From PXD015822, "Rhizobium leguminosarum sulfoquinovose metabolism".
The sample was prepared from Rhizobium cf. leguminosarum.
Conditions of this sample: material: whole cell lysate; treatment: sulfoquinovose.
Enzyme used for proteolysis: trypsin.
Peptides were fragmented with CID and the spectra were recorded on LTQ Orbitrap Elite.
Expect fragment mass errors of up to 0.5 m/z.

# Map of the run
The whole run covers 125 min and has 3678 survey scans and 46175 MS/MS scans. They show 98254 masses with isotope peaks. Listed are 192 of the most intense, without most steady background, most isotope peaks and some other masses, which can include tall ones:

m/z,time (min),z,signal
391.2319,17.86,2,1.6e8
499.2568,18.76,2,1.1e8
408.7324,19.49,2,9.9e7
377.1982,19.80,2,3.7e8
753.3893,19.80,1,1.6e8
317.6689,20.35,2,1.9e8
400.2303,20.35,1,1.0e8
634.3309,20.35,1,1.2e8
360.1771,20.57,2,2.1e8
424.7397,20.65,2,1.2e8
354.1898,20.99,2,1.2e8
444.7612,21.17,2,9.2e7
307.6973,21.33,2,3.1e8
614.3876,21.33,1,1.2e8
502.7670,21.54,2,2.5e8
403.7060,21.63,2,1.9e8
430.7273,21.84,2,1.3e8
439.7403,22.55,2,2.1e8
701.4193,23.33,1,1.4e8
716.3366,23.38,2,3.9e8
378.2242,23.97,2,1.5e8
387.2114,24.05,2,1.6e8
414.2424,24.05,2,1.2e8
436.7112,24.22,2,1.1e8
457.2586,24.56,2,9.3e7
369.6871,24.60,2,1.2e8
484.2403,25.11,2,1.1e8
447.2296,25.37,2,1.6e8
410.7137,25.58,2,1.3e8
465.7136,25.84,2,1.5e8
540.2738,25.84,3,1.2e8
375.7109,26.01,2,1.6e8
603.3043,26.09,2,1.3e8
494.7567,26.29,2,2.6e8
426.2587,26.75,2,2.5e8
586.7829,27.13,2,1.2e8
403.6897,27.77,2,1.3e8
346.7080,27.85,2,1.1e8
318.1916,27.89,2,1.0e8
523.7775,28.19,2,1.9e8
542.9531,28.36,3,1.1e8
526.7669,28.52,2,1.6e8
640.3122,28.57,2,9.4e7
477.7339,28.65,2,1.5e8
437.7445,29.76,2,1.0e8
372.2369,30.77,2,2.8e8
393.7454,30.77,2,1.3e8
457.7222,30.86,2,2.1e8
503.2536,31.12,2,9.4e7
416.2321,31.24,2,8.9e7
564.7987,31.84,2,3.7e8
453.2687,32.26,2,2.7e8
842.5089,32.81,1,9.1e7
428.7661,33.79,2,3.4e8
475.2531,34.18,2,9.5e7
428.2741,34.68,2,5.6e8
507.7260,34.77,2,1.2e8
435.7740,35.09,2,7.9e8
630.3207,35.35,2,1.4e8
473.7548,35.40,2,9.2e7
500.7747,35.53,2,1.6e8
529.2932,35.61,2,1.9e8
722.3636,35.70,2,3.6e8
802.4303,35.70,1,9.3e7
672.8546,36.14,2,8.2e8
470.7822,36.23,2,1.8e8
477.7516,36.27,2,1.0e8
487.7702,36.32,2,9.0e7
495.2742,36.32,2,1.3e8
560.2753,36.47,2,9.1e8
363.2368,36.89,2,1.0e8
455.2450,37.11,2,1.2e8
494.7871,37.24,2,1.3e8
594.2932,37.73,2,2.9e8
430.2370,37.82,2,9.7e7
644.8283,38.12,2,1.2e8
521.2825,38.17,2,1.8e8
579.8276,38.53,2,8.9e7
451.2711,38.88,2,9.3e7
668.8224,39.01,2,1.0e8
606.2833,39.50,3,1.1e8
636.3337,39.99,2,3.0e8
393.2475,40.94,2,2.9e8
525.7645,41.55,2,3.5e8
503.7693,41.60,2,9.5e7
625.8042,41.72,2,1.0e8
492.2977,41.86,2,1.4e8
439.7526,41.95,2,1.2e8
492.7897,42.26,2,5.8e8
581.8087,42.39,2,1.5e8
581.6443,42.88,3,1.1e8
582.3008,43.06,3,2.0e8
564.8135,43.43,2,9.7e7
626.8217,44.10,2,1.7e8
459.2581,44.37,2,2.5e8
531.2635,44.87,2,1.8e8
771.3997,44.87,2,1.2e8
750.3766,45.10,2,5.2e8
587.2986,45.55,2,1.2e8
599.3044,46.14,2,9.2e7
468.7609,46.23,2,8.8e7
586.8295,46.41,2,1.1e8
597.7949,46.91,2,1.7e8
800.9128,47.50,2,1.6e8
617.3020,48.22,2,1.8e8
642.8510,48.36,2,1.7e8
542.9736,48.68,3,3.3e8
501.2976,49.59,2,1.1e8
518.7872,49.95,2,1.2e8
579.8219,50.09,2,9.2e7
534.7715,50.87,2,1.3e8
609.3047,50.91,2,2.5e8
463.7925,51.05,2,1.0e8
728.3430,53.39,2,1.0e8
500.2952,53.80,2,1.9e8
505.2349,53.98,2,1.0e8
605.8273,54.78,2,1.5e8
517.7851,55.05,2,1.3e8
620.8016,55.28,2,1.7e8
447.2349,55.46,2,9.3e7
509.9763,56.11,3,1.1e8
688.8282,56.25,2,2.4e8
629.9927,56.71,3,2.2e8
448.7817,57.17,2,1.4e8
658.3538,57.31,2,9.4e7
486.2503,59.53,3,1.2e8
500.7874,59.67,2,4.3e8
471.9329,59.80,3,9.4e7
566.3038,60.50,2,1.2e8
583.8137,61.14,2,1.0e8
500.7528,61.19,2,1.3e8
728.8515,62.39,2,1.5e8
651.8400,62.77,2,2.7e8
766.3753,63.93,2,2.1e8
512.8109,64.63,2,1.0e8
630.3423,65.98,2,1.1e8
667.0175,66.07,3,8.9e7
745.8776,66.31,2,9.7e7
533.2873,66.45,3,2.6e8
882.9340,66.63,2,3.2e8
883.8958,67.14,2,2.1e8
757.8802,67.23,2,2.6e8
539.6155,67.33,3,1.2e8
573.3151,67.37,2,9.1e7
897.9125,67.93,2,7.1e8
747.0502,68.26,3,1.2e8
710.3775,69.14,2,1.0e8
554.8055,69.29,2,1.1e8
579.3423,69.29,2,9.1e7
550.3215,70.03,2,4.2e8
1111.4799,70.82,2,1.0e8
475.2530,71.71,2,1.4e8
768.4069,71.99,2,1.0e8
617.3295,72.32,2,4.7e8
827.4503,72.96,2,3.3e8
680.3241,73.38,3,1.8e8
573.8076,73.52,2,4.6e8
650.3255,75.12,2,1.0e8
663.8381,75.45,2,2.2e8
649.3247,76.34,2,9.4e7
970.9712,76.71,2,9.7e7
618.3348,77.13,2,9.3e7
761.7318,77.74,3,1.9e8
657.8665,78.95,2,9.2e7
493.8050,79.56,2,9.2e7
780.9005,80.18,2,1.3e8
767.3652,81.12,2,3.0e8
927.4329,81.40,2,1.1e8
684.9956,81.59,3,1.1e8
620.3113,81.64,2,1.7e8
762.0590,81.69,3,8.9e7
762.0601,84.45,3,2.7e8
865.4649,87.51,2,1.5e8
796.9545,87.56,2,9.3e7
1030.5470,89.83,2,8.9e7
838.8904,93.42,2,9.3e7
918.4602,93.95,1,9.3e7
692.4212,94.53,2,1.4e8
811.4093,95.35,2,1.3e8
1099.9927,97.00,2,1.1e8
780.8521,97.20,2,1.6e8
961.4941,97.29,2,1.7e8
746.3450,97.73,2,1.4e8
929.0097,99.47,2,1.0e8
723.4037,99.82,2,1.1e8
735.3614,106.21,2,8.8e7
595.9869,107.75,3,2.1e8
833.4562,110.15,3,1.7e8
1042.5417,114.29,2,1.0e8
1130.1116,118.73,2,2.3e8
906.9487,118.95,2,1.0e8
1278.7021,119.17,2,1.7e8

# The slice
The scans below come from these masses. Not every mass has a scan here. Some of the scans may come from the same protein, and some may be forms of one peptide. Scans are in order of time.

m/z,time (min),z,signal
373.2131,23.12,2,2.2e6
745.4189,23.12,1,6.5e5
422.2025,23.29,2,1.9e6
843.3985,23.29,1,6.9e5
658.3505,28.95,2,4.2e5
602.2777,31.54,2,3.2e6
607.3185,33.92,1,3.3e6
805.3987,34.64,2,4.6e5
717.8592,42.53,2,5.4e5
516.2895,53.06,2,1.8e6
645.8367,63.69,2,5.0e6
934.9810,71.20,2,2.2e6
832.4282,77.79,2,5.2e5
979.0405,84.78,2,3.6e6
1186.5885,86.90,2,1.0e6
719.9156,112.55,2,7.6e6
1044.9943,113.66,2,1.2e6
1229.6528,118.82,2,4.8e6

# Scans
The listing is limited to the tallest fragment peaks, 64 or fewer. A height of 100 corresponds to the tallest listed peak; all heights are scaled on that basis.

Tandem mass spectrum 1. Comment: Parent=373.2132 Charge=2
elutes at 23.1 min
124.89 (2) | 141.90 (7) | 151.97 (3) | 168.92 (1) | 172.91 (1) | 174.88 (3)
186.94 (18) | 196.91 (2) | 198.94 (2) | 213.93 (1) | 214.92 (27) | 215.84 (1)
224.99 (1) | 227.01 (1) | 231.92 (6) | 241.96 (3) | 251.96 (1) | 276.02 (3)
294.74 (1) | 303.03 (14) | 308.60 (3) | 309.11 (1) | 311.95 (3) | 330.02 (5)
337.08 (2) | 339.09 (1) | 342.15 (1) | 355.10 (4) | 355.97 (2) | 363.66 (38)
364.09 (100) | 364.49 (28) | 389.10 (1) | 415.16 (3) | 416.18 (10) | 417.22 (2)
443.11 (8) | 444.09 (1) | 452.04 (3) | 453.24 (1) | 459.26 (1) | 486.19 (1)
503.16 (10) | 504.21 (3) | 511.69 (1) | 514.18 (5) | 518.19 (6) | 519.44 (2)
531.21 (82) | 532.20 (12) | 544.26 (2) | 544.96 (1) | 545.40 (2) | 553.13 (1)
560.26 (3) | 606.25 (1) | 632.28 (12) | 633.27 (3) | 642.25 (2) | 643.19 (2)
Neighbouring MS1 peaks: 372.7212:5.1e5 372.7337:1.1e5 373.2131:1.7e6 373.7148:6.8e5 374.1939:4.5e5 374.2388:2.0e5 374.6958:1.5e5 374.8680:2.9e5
Matched peaks: {"y1": 174.88, "a2": 186.94, "b2": 214.92, "y2": 231.92, "y3": 303.03, "b3-H2O": 311.95, "b3": 330.02, "prec-H2O 2+": 364.09, "a4": 415.16, "y4": 416.18, "y4 isotope": 417.22, "b4": 443.11, "b4 isotope": 444.09, "y5": 531.21, "y5 isotope": 532.20, "y6": 632.28, "y6 isotope": 633.27}
Putative peptide: LTDLAGR, secure

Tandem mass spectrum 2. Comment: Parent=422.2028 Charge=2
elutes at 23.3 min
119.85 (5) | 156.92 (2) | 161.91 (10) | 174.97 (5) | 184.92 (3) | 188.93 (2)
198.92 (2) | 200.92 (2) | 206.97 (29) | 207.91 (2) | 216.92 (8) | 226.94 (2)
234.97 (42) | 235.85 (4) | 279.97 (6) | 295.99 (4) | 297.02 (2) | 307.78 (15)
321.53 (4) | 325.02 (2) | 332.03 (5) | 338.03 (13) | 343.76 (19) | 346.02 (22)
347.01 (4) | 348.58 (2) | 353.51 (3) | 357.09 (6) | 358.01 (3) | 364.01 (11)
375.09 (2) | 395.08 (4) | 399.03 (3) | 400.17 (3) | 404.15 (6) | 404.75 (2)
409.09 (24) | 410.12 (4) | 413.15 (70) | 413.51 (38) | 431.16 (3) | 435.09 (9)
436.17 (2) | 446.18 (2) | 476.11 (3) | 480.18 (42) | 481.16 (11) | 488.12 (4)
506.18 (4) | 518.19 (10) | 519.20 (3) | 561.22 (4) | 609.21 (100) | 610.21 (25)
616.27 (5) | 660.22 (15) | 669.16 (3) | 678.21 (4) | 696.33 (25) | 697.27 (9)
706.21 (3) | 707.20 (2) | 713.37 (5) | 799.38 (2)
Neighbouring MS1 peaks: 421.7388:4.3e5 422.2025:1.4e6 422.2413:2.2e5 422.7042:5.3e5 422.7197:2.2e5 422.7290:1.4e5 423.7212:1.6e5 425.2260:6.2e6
Matched peaks: {"y1": 174.97, "a2": 206.97, "b2-H2O": 216.92, "b2": 234.97, "y2": 338.03, "b3-H2O": 346.02, "y6 2+": 348.58, "b3": 364.01, "y3": 409.09, "y3 isotope": 410.12, "prec-H2O 2+": 413.15, "b4": 435.09, "b4 isotope": 436.17, "y4": 480.18, "y4 isotope": 481.16, "b5-H2O": 488.12, "b5": 506.18, "y5": 609.21, "y5 isotope": 610.21, "b6": 669.16, "y6-H2O": 678.21, "y6": 696.33, "y6 isotope": 697.27}
Putative peptide: FSEAAYR, secure

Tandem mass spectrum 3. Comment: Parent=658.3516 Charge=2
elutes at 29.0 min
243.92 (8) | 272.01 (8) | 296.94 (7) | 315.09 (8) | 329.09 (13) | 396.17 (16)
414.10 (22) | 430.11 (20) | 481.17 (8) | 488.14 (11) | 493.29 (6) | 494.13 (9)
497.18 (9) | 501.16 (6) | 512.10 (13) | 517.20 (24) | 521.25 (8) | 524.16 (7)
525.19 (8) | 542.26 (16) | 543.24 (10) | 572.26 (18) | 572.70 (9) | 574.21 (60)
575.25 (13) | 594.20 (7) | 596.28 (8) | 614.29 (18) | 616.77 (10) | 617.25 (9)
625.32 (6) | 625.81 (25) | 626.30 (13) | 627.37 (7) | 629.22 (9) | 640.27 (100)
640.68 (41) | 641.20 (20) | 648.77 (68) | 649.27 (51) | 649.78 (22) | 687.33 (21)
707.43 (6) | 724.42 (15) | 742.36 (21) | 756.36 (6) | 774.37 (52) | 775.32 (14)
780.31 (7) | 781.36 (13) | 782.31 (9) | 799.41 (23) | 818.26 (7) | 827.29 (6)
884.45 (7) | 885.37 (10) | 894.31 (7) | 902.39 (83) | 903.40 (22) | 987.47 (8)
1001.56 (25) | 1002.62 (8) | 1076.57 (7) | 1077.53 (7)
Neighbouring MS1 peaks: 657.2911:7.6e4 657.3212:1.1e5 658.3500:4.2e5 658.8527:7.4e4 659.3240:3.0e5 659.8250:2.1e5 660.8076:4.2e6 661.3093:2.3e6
Matched peaks: {"y2": 272.01, "b4": 315.09, "y3": 329.09, "b5-H2O": 396.17, "b5": 414.10, "y4": 430.11, "y10 2+": 501.16, "y5": 517.20, "b6-H2O": 524.16, "b6-NH3": 525.19, "b6": 542.26, "y12 2+": 572.26, "y6": 574.21, "y6 isotope": 575.25, "b7": 629.22, "prec-H2O 2+": 649.27, "y7": 687.33, "b8-H2O": 724.42, "b8": 742.36, "y8-H2O": 756.36, "y8": 774.37, "y8 isotope": 775.32, "b9-H2O": 781.36, "b9": 799.41, "y9-H2O": 884.45, "y9-NH3": 885.37, "y9": 902.39, "y9 isotope": 903.40, "b11": 987.47, "y10": 1001.56, "y10 isotope": 1002.62}
Putative peptide: TAAAVQSLGSTGPR, secure

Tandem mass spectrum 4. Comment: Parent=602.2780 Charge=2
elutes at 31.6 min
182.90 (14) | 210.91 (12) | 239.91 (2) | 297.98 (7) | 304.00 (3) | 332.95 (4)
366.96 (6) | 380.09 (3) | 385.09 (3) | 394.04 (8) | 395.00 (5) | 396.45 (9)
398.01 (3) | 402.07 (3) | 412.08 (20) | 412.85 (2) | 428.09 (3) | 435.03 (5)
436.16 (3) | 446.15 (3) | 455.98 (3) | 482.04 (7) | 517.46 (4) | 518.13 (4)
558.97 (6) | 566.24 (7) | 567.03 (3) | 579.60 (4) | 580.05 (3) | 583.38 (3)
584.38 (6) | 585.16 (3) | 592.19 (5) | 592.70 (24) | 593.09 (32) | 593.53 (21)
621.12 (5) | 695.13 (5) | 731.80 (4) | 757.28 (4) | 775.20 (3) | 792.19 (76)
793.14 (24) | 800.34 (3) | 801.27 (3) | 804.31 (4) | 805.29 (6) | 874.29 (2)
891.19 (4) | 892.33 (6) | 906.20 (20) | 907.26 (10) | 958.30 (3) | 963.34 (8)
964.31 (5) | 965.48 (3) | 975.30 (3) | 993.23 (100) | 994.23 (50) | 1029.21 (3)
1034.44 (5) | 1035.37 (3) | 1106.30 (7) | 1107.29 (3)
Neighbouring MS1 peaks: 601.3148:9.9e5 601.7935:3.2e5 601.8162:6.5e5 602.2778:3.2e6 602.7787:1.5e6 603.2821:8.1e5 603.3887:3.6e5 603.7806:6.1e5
Matched peaks: {"a2": 182.90, "b2": 210.91, "b3": 297.98, "y2": 304.00, "b4-H2O": 394.04, "y6 2+": 396.45, "b4": 412.08, "y3": 435.03, "prec-H2O 2+": 593.09, "b6-NH3": 621.12, "y5": 695.13, "y6-NH3": 775.20, "y6": 792.19, "y6 isotope": 793.14, "y7": 906.20, "y7 isotope": 907.26, "y8-H2O": 975.30, "y8": 993.23, "y8 isotope": 994.23, "b9": 1029.21, "y9": 1106.30, "y9 isotope": 1107.29}
Putative peptide: PISNPEMMER, secure

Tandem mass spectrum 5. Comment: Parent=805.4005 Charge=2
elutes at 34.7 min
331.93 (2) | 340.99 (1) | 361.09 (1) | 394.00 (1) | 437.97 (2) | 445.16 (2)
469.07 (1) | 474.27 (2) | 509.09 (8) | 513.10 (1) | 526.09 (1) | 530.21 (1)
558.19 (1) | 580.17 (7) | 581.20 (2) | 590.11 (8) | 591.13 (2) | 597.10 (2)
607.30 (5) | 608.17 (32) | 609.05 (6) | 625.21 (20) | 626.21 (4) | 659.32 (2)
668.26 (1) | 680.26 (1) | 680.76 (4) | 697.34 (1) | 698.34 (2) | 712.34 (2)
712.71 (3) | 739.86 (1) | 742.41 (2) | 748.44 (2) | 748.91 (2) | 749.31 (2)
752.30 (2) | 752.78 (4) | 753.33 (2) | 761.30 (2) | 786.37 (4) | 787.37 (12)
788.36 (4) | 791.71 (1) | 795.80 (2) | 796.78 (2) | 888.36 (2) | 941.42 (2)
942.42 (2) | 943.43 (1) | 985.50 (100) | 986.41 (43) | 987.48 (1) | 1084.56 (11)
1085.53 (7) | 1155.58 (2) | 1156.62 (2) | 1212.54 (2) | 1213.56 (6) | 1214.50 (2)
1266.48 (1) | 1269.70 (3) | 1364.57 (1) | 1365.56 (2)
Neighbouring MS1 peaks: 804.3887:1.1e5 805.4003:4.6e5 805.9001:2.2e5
Matched peaks: {"b6-NH3": 509.09, "b7-H2O": 607.30, "b7-NH3": 608.17, "b7-NH3 isotope": 609.05, "b7": 625.21, "b7 isotope": 626.21, "y15 2+": 748.44, "y9": 888.36, "y10": 985.50, "y10 isotope": 986.41, "y11": 1084.56, "y11 isotope": 1085.53, "y12": 1155.58, "y12 isotope": 1156.62, "y13": 1269.70}
Putative peptide: GGPENAVPSGQADAIAR, probable

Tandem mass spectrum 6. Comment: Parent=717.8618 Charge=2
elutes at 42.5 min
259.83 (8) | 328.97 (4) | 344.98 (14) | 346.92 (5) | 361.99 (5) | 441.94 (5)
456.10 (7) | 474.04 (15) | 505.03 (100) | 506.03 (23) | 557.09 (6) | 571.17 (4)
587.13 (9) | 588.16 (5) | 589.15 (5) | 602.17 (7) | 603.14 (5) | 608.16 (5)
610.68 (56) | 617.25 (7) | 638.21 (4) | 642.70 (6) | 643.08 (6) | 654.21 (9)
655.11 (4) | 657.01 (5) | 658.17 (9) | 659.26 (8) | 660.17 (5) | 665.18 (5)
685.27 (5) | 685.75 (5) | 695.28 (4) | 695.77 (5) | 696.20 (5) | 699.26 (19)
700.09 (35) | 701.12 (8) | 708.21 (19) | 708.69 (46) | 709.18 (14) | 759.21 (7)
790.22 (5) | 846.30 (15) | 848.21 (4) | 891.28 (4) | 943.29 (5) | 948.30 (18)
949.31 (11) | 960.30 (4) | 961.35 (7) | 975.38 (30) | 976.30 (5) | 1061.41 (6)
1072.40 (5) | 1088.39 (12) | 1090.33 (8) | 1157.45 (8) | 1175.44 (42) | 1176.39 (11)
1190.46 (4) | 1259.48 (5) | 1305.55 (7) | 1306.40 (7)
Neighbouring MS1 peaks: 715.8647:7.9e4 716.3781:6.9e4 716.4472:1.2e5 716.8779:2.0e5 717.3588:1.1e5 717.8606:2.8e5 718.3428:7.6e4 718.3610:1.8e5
Matched peaks: {"b2": 259.83, "b3-H2O": 328.97, "y3": 344.98, "b3": 346.92, "b4-H2O": 441.94, "y4-H2O": 456.10, "y4": 474.04, "b5-H2O": 571.17, "y5": 587.13, "b5": 589.15, "y6": 658.17, "prec-H2O 2+": 708.69, "y8": 846.30, "b8": 848.21, "b9-H2O": 943.29, "b9": 961.35, "y9": 975.38, "y9 isotope": 976.30, "b10-H2O": 1072.40, "y10": 1088.39, "b10": 1090.33, "y11-H2O": 1157.45, "y11": 1175.44, "y11 isotope": 1176.39}
Putative peptide: MQSIESTALEPTK, secure

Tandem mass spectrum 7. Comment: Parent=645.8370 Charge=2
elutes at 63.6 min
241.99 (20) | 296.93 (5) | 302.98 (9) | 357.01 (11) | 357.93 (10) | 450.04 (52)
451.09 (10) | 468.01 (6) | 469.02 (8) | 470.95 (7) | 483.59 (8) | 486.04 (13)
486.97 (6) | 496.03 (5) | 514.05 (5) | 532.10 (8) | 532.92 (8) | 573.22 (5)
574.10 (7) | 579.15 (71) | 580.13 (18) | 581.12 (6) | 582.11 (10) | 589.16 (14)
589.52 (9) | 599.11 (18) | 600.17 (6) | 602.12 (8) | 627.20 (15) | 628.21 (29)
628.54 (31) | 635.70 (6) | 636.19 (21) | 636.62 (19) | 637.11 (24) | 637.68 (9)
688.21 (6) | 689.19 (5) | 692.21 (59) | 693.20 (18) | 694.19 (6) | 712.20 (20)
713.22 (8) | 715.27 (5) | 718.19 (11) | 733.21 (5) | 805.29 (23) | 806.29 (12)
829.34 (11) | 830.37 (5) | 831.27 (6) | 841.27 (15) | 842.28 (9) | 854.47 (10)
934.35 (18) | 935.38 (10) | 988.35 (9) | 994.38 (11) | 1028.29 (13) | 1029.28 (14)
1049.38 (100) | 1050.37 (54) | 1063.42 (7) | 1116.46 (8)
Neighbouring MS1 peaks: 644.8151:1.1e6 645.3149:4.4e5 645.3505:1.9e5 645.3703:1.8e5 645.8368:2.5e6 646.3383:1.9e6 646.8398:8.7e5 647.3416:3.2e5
Matched peaks: {"b2": 241.99, "y2": 302.98, "b3": 357.01, "y3": 450.04, "y3 isotope": 451.09, "b4-H2O": 468.01, "b4-NH3": 469.02, "b4": 486.04, "b4 isotope": 486.97, "y4": 579.15, "y4 isotope": 580.13, "b5-NH3": 582.11, "y9 2+": 589.16, "b5": 599.11, "b5 isotope": 600.17, "prec-H2O 2+": 636.62, "y5": 692.21, "y5 isotope": 693.20, "b6": 712.20, "b6 isotope": 713.22, "y6": 805.29, "y6 isotope": 806.29, "b7": 841.27, "b7 isotope": 842.28, "y7": 934.35, "y7 isotope": 935.38, "b8": 988.35, "y8": 1049.38, "y8 isotope": 1050.37, "b9": 1116.46}
Putative peptide: LQDELLEFQR, secure

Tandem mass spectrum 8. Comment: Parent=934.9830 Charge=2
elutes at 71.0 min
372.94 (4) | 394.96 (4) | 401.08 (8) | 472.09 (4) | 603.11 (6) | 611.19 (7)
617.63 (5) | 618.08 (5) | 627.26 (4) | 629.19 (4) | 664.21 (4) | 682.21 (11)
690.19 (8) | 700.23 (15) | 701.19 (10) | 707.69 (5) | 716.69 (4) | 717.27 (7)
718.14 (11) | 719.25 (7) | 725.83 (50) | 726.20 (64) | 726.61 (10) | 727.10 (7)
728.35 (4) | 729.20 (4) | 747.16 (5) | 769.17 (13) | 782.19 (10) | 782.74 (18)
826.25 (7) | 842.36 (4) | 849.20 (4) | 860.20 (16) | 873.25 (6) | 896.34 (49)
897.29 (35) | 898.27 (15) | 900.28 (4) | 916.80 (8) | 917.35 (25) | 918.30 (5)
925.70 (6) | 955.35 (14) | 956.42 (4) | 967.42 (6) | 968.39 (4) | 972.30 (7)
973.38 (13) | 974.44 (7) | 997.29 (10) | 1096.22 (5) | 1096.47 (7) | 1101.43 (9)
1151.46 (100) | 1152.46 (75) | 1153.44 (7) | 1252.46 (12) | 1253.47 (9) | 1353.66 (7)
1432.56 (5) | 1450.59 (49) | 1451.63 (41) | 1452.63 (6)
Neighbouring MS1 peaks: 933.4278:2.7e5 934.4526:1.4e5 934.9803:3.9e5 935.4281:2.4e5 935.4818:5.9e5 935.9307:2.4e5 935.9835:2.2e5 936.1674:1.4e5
Matched peaks: {"b4-H2O": 401.08, "y4": 472.09, "y5": 603.11, "a7": 690.19, "b7-H2O": 700.23, "b7": 718.14, "y14 2+": 726.20, "y15 2+": 782.74, "y8": 896.34, "y8 isotope": 897.29, "b10-H2O": 955.35, "b10-H2O isotope": 956.42, "y9": 967.42, "y9 isotope": 968.39, "b10": 973.38, "b10 isotope": 974.44, "y11": 1151.46, "y11 isotope": 1152.46, "y12": 1252.46, "y12 isotope": 1253.47, "y13": 1353.66, "y14-H2O": 1432.56, "y14": 1450.59, "y14 isotope": 1451.63}
Putative peptide: FASLPTTPSAPPVMEPAR, secure

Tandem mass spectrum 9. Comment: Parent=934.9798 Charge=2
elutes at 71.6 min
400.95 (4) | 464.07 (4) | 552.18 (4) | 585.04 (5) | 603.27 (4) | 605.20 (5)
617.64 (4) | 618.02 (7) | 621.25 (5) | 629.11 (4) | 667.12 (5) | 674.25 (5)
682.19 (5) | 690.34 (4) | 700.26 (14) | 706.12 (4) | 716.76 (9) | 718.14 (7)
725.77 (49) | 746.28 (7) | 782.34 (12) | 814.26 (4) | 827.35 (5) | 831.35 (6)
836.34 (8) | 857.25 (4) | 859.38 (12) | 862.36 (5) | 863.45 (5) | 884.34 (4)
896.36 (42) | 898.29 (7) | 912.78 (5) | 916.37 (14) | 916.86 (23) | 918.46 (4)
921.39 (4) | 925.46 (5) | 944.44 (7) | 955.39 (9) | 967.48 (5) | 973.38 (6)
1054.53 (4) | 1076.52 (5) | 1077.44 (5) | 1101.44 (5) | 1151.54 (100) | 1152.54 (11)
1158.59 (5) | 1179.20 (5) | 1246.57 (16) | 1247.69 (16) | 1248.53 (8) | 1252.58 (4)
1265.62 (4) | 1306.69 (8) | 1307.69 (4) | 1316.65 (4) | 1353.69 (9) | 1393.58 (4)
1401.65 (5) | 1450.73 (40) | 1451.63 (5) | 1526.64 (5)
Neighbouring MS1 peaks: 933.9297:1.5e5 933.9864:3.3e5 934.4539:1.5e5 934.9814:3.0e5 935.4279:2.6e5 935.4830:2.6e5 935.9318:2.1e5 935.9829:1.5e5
The same precursor as scan 8. Shared peaks include that scan's y5, y8, y9, y11, y12, y13, y14 and y14 2+.
Matched peaks: {"y5": 603.27, "a7": 690.34, "b7-H2O": 700.26, "y14-H2O 2+": 716.76, "b7": 718.14, "y14 2+": 725.77, "y7-NH3 or y15 2+": 782.34, "b9-H2O": 884.34, "y8": 896.36, "b10-H2O": 955.39, "y9": 967.48, "b10": 973.38, "y10": 1054.53, "y11": 1151.54, "y11 isotope": 1152.54, "y12": 1252.58, "y13": 1353.69, "y14": 1450.73, "y14 isotope": 1451.63, "b15": 1526.64}
Putative peptide: FASLPTTPSAPPVMEPAR, secure

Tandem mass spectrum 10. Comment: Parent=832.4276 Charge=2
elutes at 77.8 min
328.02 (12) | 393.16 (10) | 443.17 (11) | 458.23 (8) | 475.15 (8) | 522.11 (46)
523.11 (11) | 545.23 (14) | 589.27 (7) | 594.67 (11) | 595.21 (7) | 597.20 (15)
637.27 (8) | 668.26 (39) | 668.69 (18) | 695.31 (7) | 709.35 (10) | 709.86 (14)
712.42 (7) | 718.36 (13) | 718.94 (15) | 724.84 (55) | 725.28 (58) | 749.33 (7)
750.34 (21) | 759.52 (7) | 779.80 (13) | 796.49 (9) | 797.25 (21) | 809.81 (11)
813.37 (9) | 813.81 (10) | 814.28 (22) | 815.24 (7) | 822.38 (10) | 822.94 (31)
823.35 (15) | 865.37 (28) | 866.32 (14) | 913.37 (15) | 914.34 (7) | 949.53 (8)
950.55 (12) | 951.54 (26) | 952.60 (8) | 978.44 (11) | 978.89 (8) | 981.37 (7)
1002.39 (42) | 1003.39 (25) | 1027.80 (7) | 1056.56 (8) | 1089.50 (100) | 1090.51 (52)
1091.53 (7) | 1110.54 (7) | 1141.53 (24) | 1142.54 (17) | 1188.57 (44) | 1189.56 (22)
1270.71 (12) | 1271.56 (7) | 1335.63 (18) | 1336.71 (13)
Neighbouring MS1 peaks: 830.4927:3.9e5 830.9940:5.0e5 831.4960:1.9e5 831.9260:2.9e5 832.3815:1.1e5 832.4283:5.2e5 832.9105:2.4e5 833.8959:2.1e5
Matched peaks: {"y3": 393.16, "b4": 475.15, "y4": 522.11, "y4 isotope": 523.11, "y9 2+": 545.23, "y10 2+": 594.67, "y5": 637.27, "y11 2+": 668.26, "y12 2+": 725.28, "y6": 750.34, "prec-H2O 2+": 822.94, "y7": 865.37, "y7 isotope": 866.32, "b8": 913.37, "b8 isotope": 914.34, "y8": 1002.39, "y8 isotope": 1003.39, "y9": 1089.50, "y9 isotope": 1090.51, "b10": 1141.53, "b10 isotope": 1142.54, "y10": 1188.57, "y10 isotope": 1189.56, "b11": 1270.71, "b11 isotope": 1271.56, "y11": 1335.63, "y11 isotope": 1336.71}
Putative peptide: TILFVSHDLDEAFR picked at isotope +1, secure

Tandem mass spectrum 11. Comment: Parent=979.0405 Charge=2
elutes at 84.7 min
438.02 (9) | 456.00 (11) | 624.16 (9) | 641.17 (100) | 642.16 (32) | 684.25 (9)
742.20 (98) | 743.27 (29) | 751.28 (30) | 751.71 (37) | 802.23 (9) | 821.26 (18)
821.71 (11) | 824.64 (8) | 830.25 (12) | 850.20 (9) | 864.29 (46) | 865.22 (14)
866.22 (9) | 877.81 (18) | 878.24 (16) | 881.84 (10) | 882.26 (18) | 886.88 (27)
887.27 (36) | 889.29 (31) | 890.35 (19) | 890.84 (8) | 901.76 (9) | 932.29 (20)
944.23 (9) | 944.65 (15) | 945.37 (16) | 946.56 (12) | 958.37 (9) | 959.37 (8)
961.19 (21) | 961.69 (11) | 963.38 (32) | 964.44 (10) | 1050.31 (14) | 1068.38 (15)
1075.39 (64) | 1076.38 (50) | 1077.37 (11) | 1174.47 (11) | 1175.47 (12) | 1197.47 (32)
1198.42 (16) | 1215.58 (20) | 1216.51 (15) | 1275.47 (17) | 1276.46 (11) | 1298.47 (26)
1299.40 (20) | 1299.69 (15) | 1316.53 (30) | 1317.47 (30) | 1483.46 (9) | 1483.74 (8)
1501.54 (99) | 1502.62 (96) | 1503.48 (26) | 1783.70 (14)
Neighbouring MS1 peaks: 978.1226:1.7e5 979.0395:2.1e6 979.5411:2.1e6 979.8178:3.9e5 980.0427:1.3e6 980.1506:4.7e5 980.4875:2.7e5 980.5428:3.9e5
Matched peaks: {"b5-H2O": 438.02, "b5": 456.00, "y5-NH3": 624.16, "y5": 641.17, "y5 isotope": 642.16, "y6": 742.20, "y6 isotope": 743.27, "y13 2+": 751.71, "y15 2+": 830.25, "b9-H2O": 864.29, "b9-H2O isotope": 865.22, "b9": 882.26, "y16 2+": 887.27, "y7": 889.29, "y7 isotope": 890.35, "y8-H2O": 958.37, "b10-H2O": 963.38, "b10-H2O isotope": 964.44, "b11": 1068.38, "y9": 1075.39, "y9 isotope": 1076.38, "y10": 1174.47, "b12-H2O": 1197.47, "b12-H2O isotope": 1198.42, "b12": 1215.58, "b12 isotope": 1216.51, "y11": 1275.47, "y11 isotope": 1276.46, "b13-H2O": 1298.47, "b13-H2O isotope": 1299.40, "b13": 1316.53, "b13 isotope": 1317.47, "y13": 1501.54, "y13 isotope": 1502.62}
Putative peptide: AILGTPETVVSFTPQQIR, secure

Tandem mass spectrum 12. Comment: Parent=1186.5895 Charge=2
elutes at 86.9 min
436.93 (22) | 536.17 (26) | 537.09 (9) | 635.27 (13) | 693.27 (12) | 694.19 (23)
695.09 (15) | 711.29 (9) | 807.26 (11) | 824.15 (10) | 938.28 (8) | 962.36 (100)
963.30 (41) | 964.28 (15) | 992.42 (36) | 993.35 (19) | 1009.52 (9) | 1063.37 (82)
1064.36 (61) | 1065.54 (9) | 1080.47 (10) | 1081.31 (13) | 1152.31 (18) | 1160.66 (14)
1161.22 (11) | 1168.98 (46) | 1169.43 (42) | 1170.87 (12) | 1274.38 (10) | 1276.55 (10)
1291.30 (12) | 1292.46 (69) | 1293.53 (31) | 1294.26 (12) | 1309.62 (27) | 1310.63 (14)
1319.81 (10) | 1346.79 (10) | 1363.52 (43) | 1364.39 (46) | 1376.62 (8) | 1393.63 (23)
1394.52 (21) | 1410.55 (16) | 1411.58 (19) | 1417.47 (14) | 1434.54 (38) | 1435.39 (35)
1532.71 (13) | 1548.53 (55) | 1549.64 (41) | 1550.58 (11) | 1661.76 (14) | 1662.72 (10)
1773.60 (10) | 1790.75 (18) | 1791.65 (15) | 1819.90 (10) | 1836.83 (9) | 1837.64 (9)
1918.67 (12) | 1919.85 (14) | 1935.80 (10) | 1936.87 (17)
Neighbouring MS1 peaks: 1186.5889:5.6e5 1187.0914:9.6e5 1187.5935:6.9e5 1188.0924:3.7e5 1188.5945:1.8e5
Matched peaks: {"y4": 536.17, "y4 isotope": 537.09, "y5": 635.27, "b6-H2O": 693.27, "b6-NH3": 694.19, "b6": 711.29, "b7-NH3": 807.26, "b8": 938.28, "y8": 962.36, "y8 isotope": 963.30, "b9-NH3": 992.42, "b9-NH3 isotope": 993.35, "b9": 1009.52, "y9": 1063.37, "y9 isotope": 1064.36, "b10": 1080.47, "y11-H2O": 1274.38, "y11": 1292.46, "y11 isotope": 1293.53, "b12": 1309.62, "b12 isotope": 1310.63, "y12": 1363.52, "b13-NH3": 1393.63, "b13-NH3 isotope": 1394.52, "b13": 1410.55, "y13-NH3": 1417.47, "y13": 1434.54, "y13 isotope": 1435.39, "y14": 1548.53, "y14 isotope": 1549.64, "y15": 1661.76, "y15 isotope": 1662.72, "y16-NH3": 1773.60, "y16": 1790.75, "y16 isotope": 1791.65, "b17": 1836.83, "b17 isotope": 1837.64, "y17": 1918.67, "y17 isotope": 1919.85, "b18": 1935.80}
Putative peptide: QVILQEINAANDTPDDVVFDR, secure

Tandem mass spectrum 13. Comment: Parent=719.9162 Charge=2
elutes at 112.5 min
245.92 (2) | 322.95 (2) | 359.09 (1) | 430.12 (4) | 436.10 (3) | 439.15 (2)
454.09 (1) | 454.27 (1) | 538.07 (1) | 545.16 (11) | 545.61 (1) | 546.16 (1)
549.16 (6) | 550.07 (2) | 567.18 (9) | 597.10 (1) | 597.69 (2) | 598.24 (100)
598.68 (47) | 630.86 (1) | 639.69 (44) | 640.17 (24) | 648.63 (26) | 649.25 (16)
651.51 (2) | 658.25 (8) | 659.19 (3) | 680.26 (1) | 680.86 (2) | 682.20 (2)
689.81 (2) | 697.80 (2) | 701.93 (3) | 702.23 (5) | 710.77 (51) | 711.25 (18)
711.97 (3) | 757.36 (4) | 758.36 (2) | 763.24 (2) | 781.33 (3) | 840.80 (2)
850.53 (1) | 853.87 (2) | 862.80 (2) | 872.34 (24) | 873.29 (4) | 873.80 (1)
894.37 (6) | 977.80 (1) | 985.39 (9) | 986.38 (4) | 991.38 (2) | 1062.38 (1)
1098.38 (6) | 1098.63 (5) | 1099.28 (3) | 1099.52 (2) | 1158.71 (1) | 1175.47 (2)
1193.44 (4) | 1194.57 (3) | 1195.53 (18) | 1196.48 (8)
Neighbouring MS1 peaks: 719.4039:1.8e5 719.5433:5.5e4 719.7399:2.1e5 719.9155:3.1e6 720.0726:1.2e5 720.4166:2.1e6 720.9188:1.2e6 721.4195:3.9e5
Matched peaks: {"y2": 245.92, "b4-H2O": 322.95, "y3": 359.09, "y4": 430.12, "b5-H2O": 436.10, "y5": 545.16, "b6-H2O": 549.16, "b6-H2O isotope": 550.07, "b6": 567.18, "y11 2+": 598.24, "y12-H2O 2+": 639.69, "y12 2+": 648.63, "y6": 658.25, "y6 isotope": 659.19, "b7": 682.20, "prec-H2O 2+": 710.77, "y7": 757.36, "y7 isotope": 758.36, "b8": 781.33, "y8": 872.34, "y8 isotope": 873.29, "b9": 894.37, "y9": 985.39, "y9 isotope": 986.38, "b10-H2O": 991.38, "y10": 1098.38, "b12-H2O": 1175.47, "b12": 1193.44, "b12 isotope": 1194.57, "y11": 1195.53, "y11 isotope": 1196.48}
Putative peptide: AATPLIDVLDALAR, secure

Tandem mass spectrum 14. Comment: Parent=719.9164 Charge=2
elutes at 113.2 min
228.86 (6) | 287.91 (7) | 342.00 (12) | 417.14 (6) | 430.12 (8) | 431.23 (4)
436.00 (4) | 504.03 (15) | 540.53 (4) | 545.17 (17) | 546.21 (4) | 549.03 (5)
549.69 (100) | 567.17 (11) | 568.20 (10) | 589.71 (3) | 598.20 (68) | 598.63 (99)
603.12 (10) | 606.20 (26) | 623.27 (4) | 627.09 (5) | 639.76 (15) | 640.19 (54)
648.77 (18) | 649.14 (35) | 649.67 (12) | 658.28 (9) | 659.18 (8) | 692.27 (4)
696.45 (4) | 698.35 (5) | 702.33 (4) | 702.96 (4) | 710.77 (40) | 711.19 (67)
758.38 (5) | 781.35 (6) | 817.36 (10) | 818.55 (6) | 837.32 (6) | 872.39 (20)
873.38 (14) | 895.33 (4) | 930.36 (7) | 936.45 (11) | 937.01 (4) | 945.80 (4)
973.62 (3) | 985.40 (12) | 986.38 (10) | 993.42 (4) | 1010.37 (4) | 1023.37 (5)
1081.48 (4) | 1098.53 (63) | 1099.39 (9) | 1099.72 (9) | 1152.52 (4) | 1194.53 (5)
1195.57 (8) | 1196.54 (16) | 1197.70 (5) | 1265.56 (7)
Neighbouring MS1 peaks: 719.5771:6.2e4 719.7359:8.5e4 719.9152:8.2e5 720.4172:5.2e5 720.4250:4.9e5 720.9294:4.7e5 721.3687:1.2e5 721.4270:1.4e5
Same precursor as scan 13. Shared peaks include that scan's y4, y5, y6, y8, y9, y10, y11 and y11 2+.
Matched peaks: {"y3-NH3": 342.00, "y4": 430.12, "y5": 545.17, "y5 isotope": 546.21, "y10 2+": 549.69, "b6": 567.17, "y11 2+": 598.63, "y12-H2O 2+": 639.76, "y12 2+": 649.14, "y6": 658.28, "prec-H2O 2+": 711.19, "b8": 781.35, "y8": 872.39, "y8 isotope": 873.38, "y9": 985.40, "y10-NH3": 1081.48, "y10": 1098.53, "y10 isotope": 1099.39, "y11": 1195.57}
Putative peptide: AATPLIDVLDALAR, probable

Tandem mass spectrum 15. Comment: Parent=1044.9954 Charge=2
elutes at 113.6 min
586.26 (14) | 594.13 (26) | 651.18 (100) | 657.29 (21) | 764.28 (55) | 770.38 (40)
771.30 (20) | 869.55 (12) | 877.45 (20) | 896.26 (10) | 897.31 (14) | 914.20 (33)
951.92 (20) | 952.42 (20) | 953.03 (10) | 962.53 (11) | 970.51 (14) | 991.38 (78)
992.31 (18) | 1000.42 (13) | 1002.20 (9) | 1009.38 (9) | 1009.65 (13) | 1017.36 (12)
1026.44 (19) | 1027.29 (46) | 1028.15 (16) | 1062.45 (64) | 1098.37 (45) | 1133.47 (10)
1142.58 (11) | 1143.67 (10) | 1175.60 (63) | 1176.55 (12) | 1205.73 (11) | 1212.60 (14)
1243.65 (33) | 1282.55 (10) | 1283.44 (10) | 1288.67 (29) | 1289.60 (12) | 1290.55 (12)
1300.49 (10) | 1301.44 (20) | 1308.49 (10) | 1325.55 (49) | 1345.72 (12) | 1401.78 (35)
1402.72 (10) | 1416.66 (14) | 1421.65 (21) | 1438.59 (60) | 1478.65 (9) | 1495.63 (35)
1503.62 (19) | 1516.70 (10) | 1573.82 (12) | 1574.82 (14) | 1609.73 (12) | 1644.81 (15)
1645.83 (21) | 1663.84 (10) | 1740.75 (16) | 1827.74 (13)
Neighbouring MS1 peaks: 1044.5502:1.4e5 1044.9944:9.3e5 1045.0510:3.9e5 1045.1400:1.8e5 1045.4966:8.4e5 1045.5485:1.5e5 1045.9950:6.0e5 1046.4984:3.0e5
Matched peaks: {"y6": 594.13, "y7": 651.18, "y8": 764.28, "y9": 877.45, "b7-H2O": 896.26, "b7-NH3": 897.31, "b7": 914.20, "y10": 991.38, "y10 isotope": 992.31, "b8-H2O": 1009.38, "b8": 1027.29, "b8 isotope": 1028.15, "y11": 1062.45, "b9": 1098.37, "y12": 1175.60, "y12 isotope": 1176.55, "y13": 1288.67, "y13 isotope": 1289.60, "b11-NH3": 1308.49, "b11": 1325.55, "y14": 1416.66, "b12-NH3": 1421.65, "b12": 1438.59, "b13-NH3": 1478.65, "b13": 1495.63, "y15": 1503.62, "b15": 1609.73, "y16": 1663.84, "b16": 1740.75, "b17": 1827.74}
Putative peptide: DFYC[Carbamidomethyl]SQILANILGGGMSSR, secure

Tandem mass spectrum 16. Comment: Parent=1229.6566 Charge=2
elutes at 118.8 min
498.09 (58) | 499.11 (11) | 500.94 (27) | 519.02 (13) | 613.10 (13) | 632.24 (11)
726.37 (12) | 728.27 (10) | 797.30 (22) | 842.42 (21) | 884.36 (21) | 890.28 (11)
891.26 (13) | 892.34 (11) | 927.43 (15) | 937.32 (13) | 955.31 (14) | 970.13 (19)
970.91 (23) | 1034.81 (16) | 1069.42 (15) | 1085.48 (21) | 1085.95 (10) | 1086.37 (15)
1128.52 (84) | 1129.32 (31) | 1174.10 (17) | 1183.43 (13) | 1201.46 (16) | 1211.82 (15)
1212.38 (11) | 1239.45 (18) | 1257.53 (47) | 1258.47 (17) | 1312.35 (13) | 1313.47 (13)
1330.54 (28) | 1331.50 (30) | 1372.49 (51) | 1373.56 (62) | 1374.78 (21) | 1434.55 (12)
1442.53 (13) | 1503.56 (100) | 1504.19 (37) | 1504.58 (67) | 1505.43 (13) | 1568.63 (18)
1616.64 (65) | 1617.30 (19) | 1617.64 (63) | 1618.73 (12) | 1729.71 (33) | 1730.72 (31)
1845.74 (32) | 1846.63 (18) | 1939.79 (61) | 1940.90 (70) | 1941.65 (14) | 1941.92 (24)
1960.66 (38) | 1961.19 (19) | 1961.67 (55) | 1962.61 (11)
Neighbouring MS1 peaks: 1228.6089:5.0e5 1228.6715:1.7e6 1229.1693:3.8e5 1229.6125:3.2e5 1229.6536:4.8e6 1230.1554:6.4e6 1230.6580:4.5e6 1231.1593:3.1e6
Matched peaks: {"y4": 498.09, "y4 isotope": 499.11, "b6": 519.02, "y5": 613.10, "y6": 726.37, "y7": 797.30, "b9": 842.42, "y8": 884.36, "a10": 927.43, "b10-H2O": 937.32, "b10": 955.31, "y10": 1128.52, "y10 isotope": 1129.32, "b12-H2O": 1183.43, "b12": 1201.46, "y11-H2O": 1239.45, "y11": 1257.53, "y11 isotope": 1258.47, "b13": 1330.54, "y12": 1372.49, "y13": 1503.56, "y14": 1616.64, "y15": 1729.71, "y15 isotope": 1730.72, "b18": 1845.74, "b18 isotope": 1846.63, "y17": 1939.79, "y17 isotope": 1940.90, "b19": 1960.66}
Putative peptide: AFATGAPILLMDEPFSALDPLIR, secure

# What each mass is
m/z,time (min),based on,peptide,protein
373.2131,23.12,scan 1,LTDLAGR,Insulinase family protein (A0A4V2IR22)
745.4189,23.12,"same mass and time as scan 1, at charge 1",LTDLAGR,Insulinase family protein (A0A4V2IR22)
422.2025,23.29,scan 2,FSEAAYR,Insulinase family protein (A0A4V2IR22)
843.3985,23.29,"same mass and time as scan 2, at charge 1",FSEAAYR,Insulinase family protein (A0A4V2IR22)
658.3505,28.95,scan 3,TAAAVQSLGSTGPR,Alpha/beta hydrolase (A0A7Y2R1G6)
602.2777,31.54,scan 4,PISNPEMMER,Insulinase family protein (A0A4V2IR22)
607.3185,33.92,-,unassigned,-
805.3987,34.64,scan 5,GGPENAVPSGQADAIAR,Alpha/beta hydrolase (A0A7Y2R1G6)
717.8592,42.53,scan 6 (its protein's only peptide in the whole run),MQSIESTALEPTK,Ribose transport system permease protein (A0A7X0DUI4) (rests on one peptide)
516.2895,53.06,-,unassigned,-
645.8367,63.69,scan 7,LQDELLEFQR,choV
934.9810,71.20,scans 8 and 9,FASLPTTPSAPPVMEPAR,Insulinase family protein (A0A4V2IR22)
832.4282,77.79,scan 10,TILFVSHDLDEAFR picked at isotope +1,choV
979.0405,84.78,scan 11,AILGTPETVVSFTPQQIR,Insulinase family protein (A0A4V2IR22)
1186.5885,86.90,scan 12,QVILQEINAANDTPDDVVFDR,Insulinase family protein (A0A4V2IR22)
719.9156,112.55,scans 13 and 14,AATPLIDVLDALAR,choV
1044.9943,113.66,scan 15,DFYC[Carbamidomethyl]SQILANILGGGMSSR,Insulinase family protein (A0A4V2IR22)
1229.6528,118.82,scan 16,AFATGAPILLMDEPFSALDPLIR,choV

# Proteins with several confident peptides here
- Scans 1, 2, 4, 8, 9, 11, 12 and 15: 7 peptides of Insulinase family protein (GR204_14445, A0A4V2IR22, Rhizobium leguminosarum). These scans cover residues 122-149, 156-173, 206-223, 253-271, 368-377 and 386-392 of its 432 residues.
- Scans 3 and 5: 2 peptides of Alpha/beta hydrolase (HLI17_04140, A0A7Y2R1G6, Rhizobium laguerreae). These scans cover residues 101-117 and 336-349 of its 358 residues.
- Scans 7, 10, 13, 14 and 16: 4 peptides of Choline ABC transporter ATP-binding protein (choV, A0A7Y2W6F8, Rhizobium laguerreae). These scans cover residues 181-203, 206-215, 220-233 and 302-315 of its 350 residues.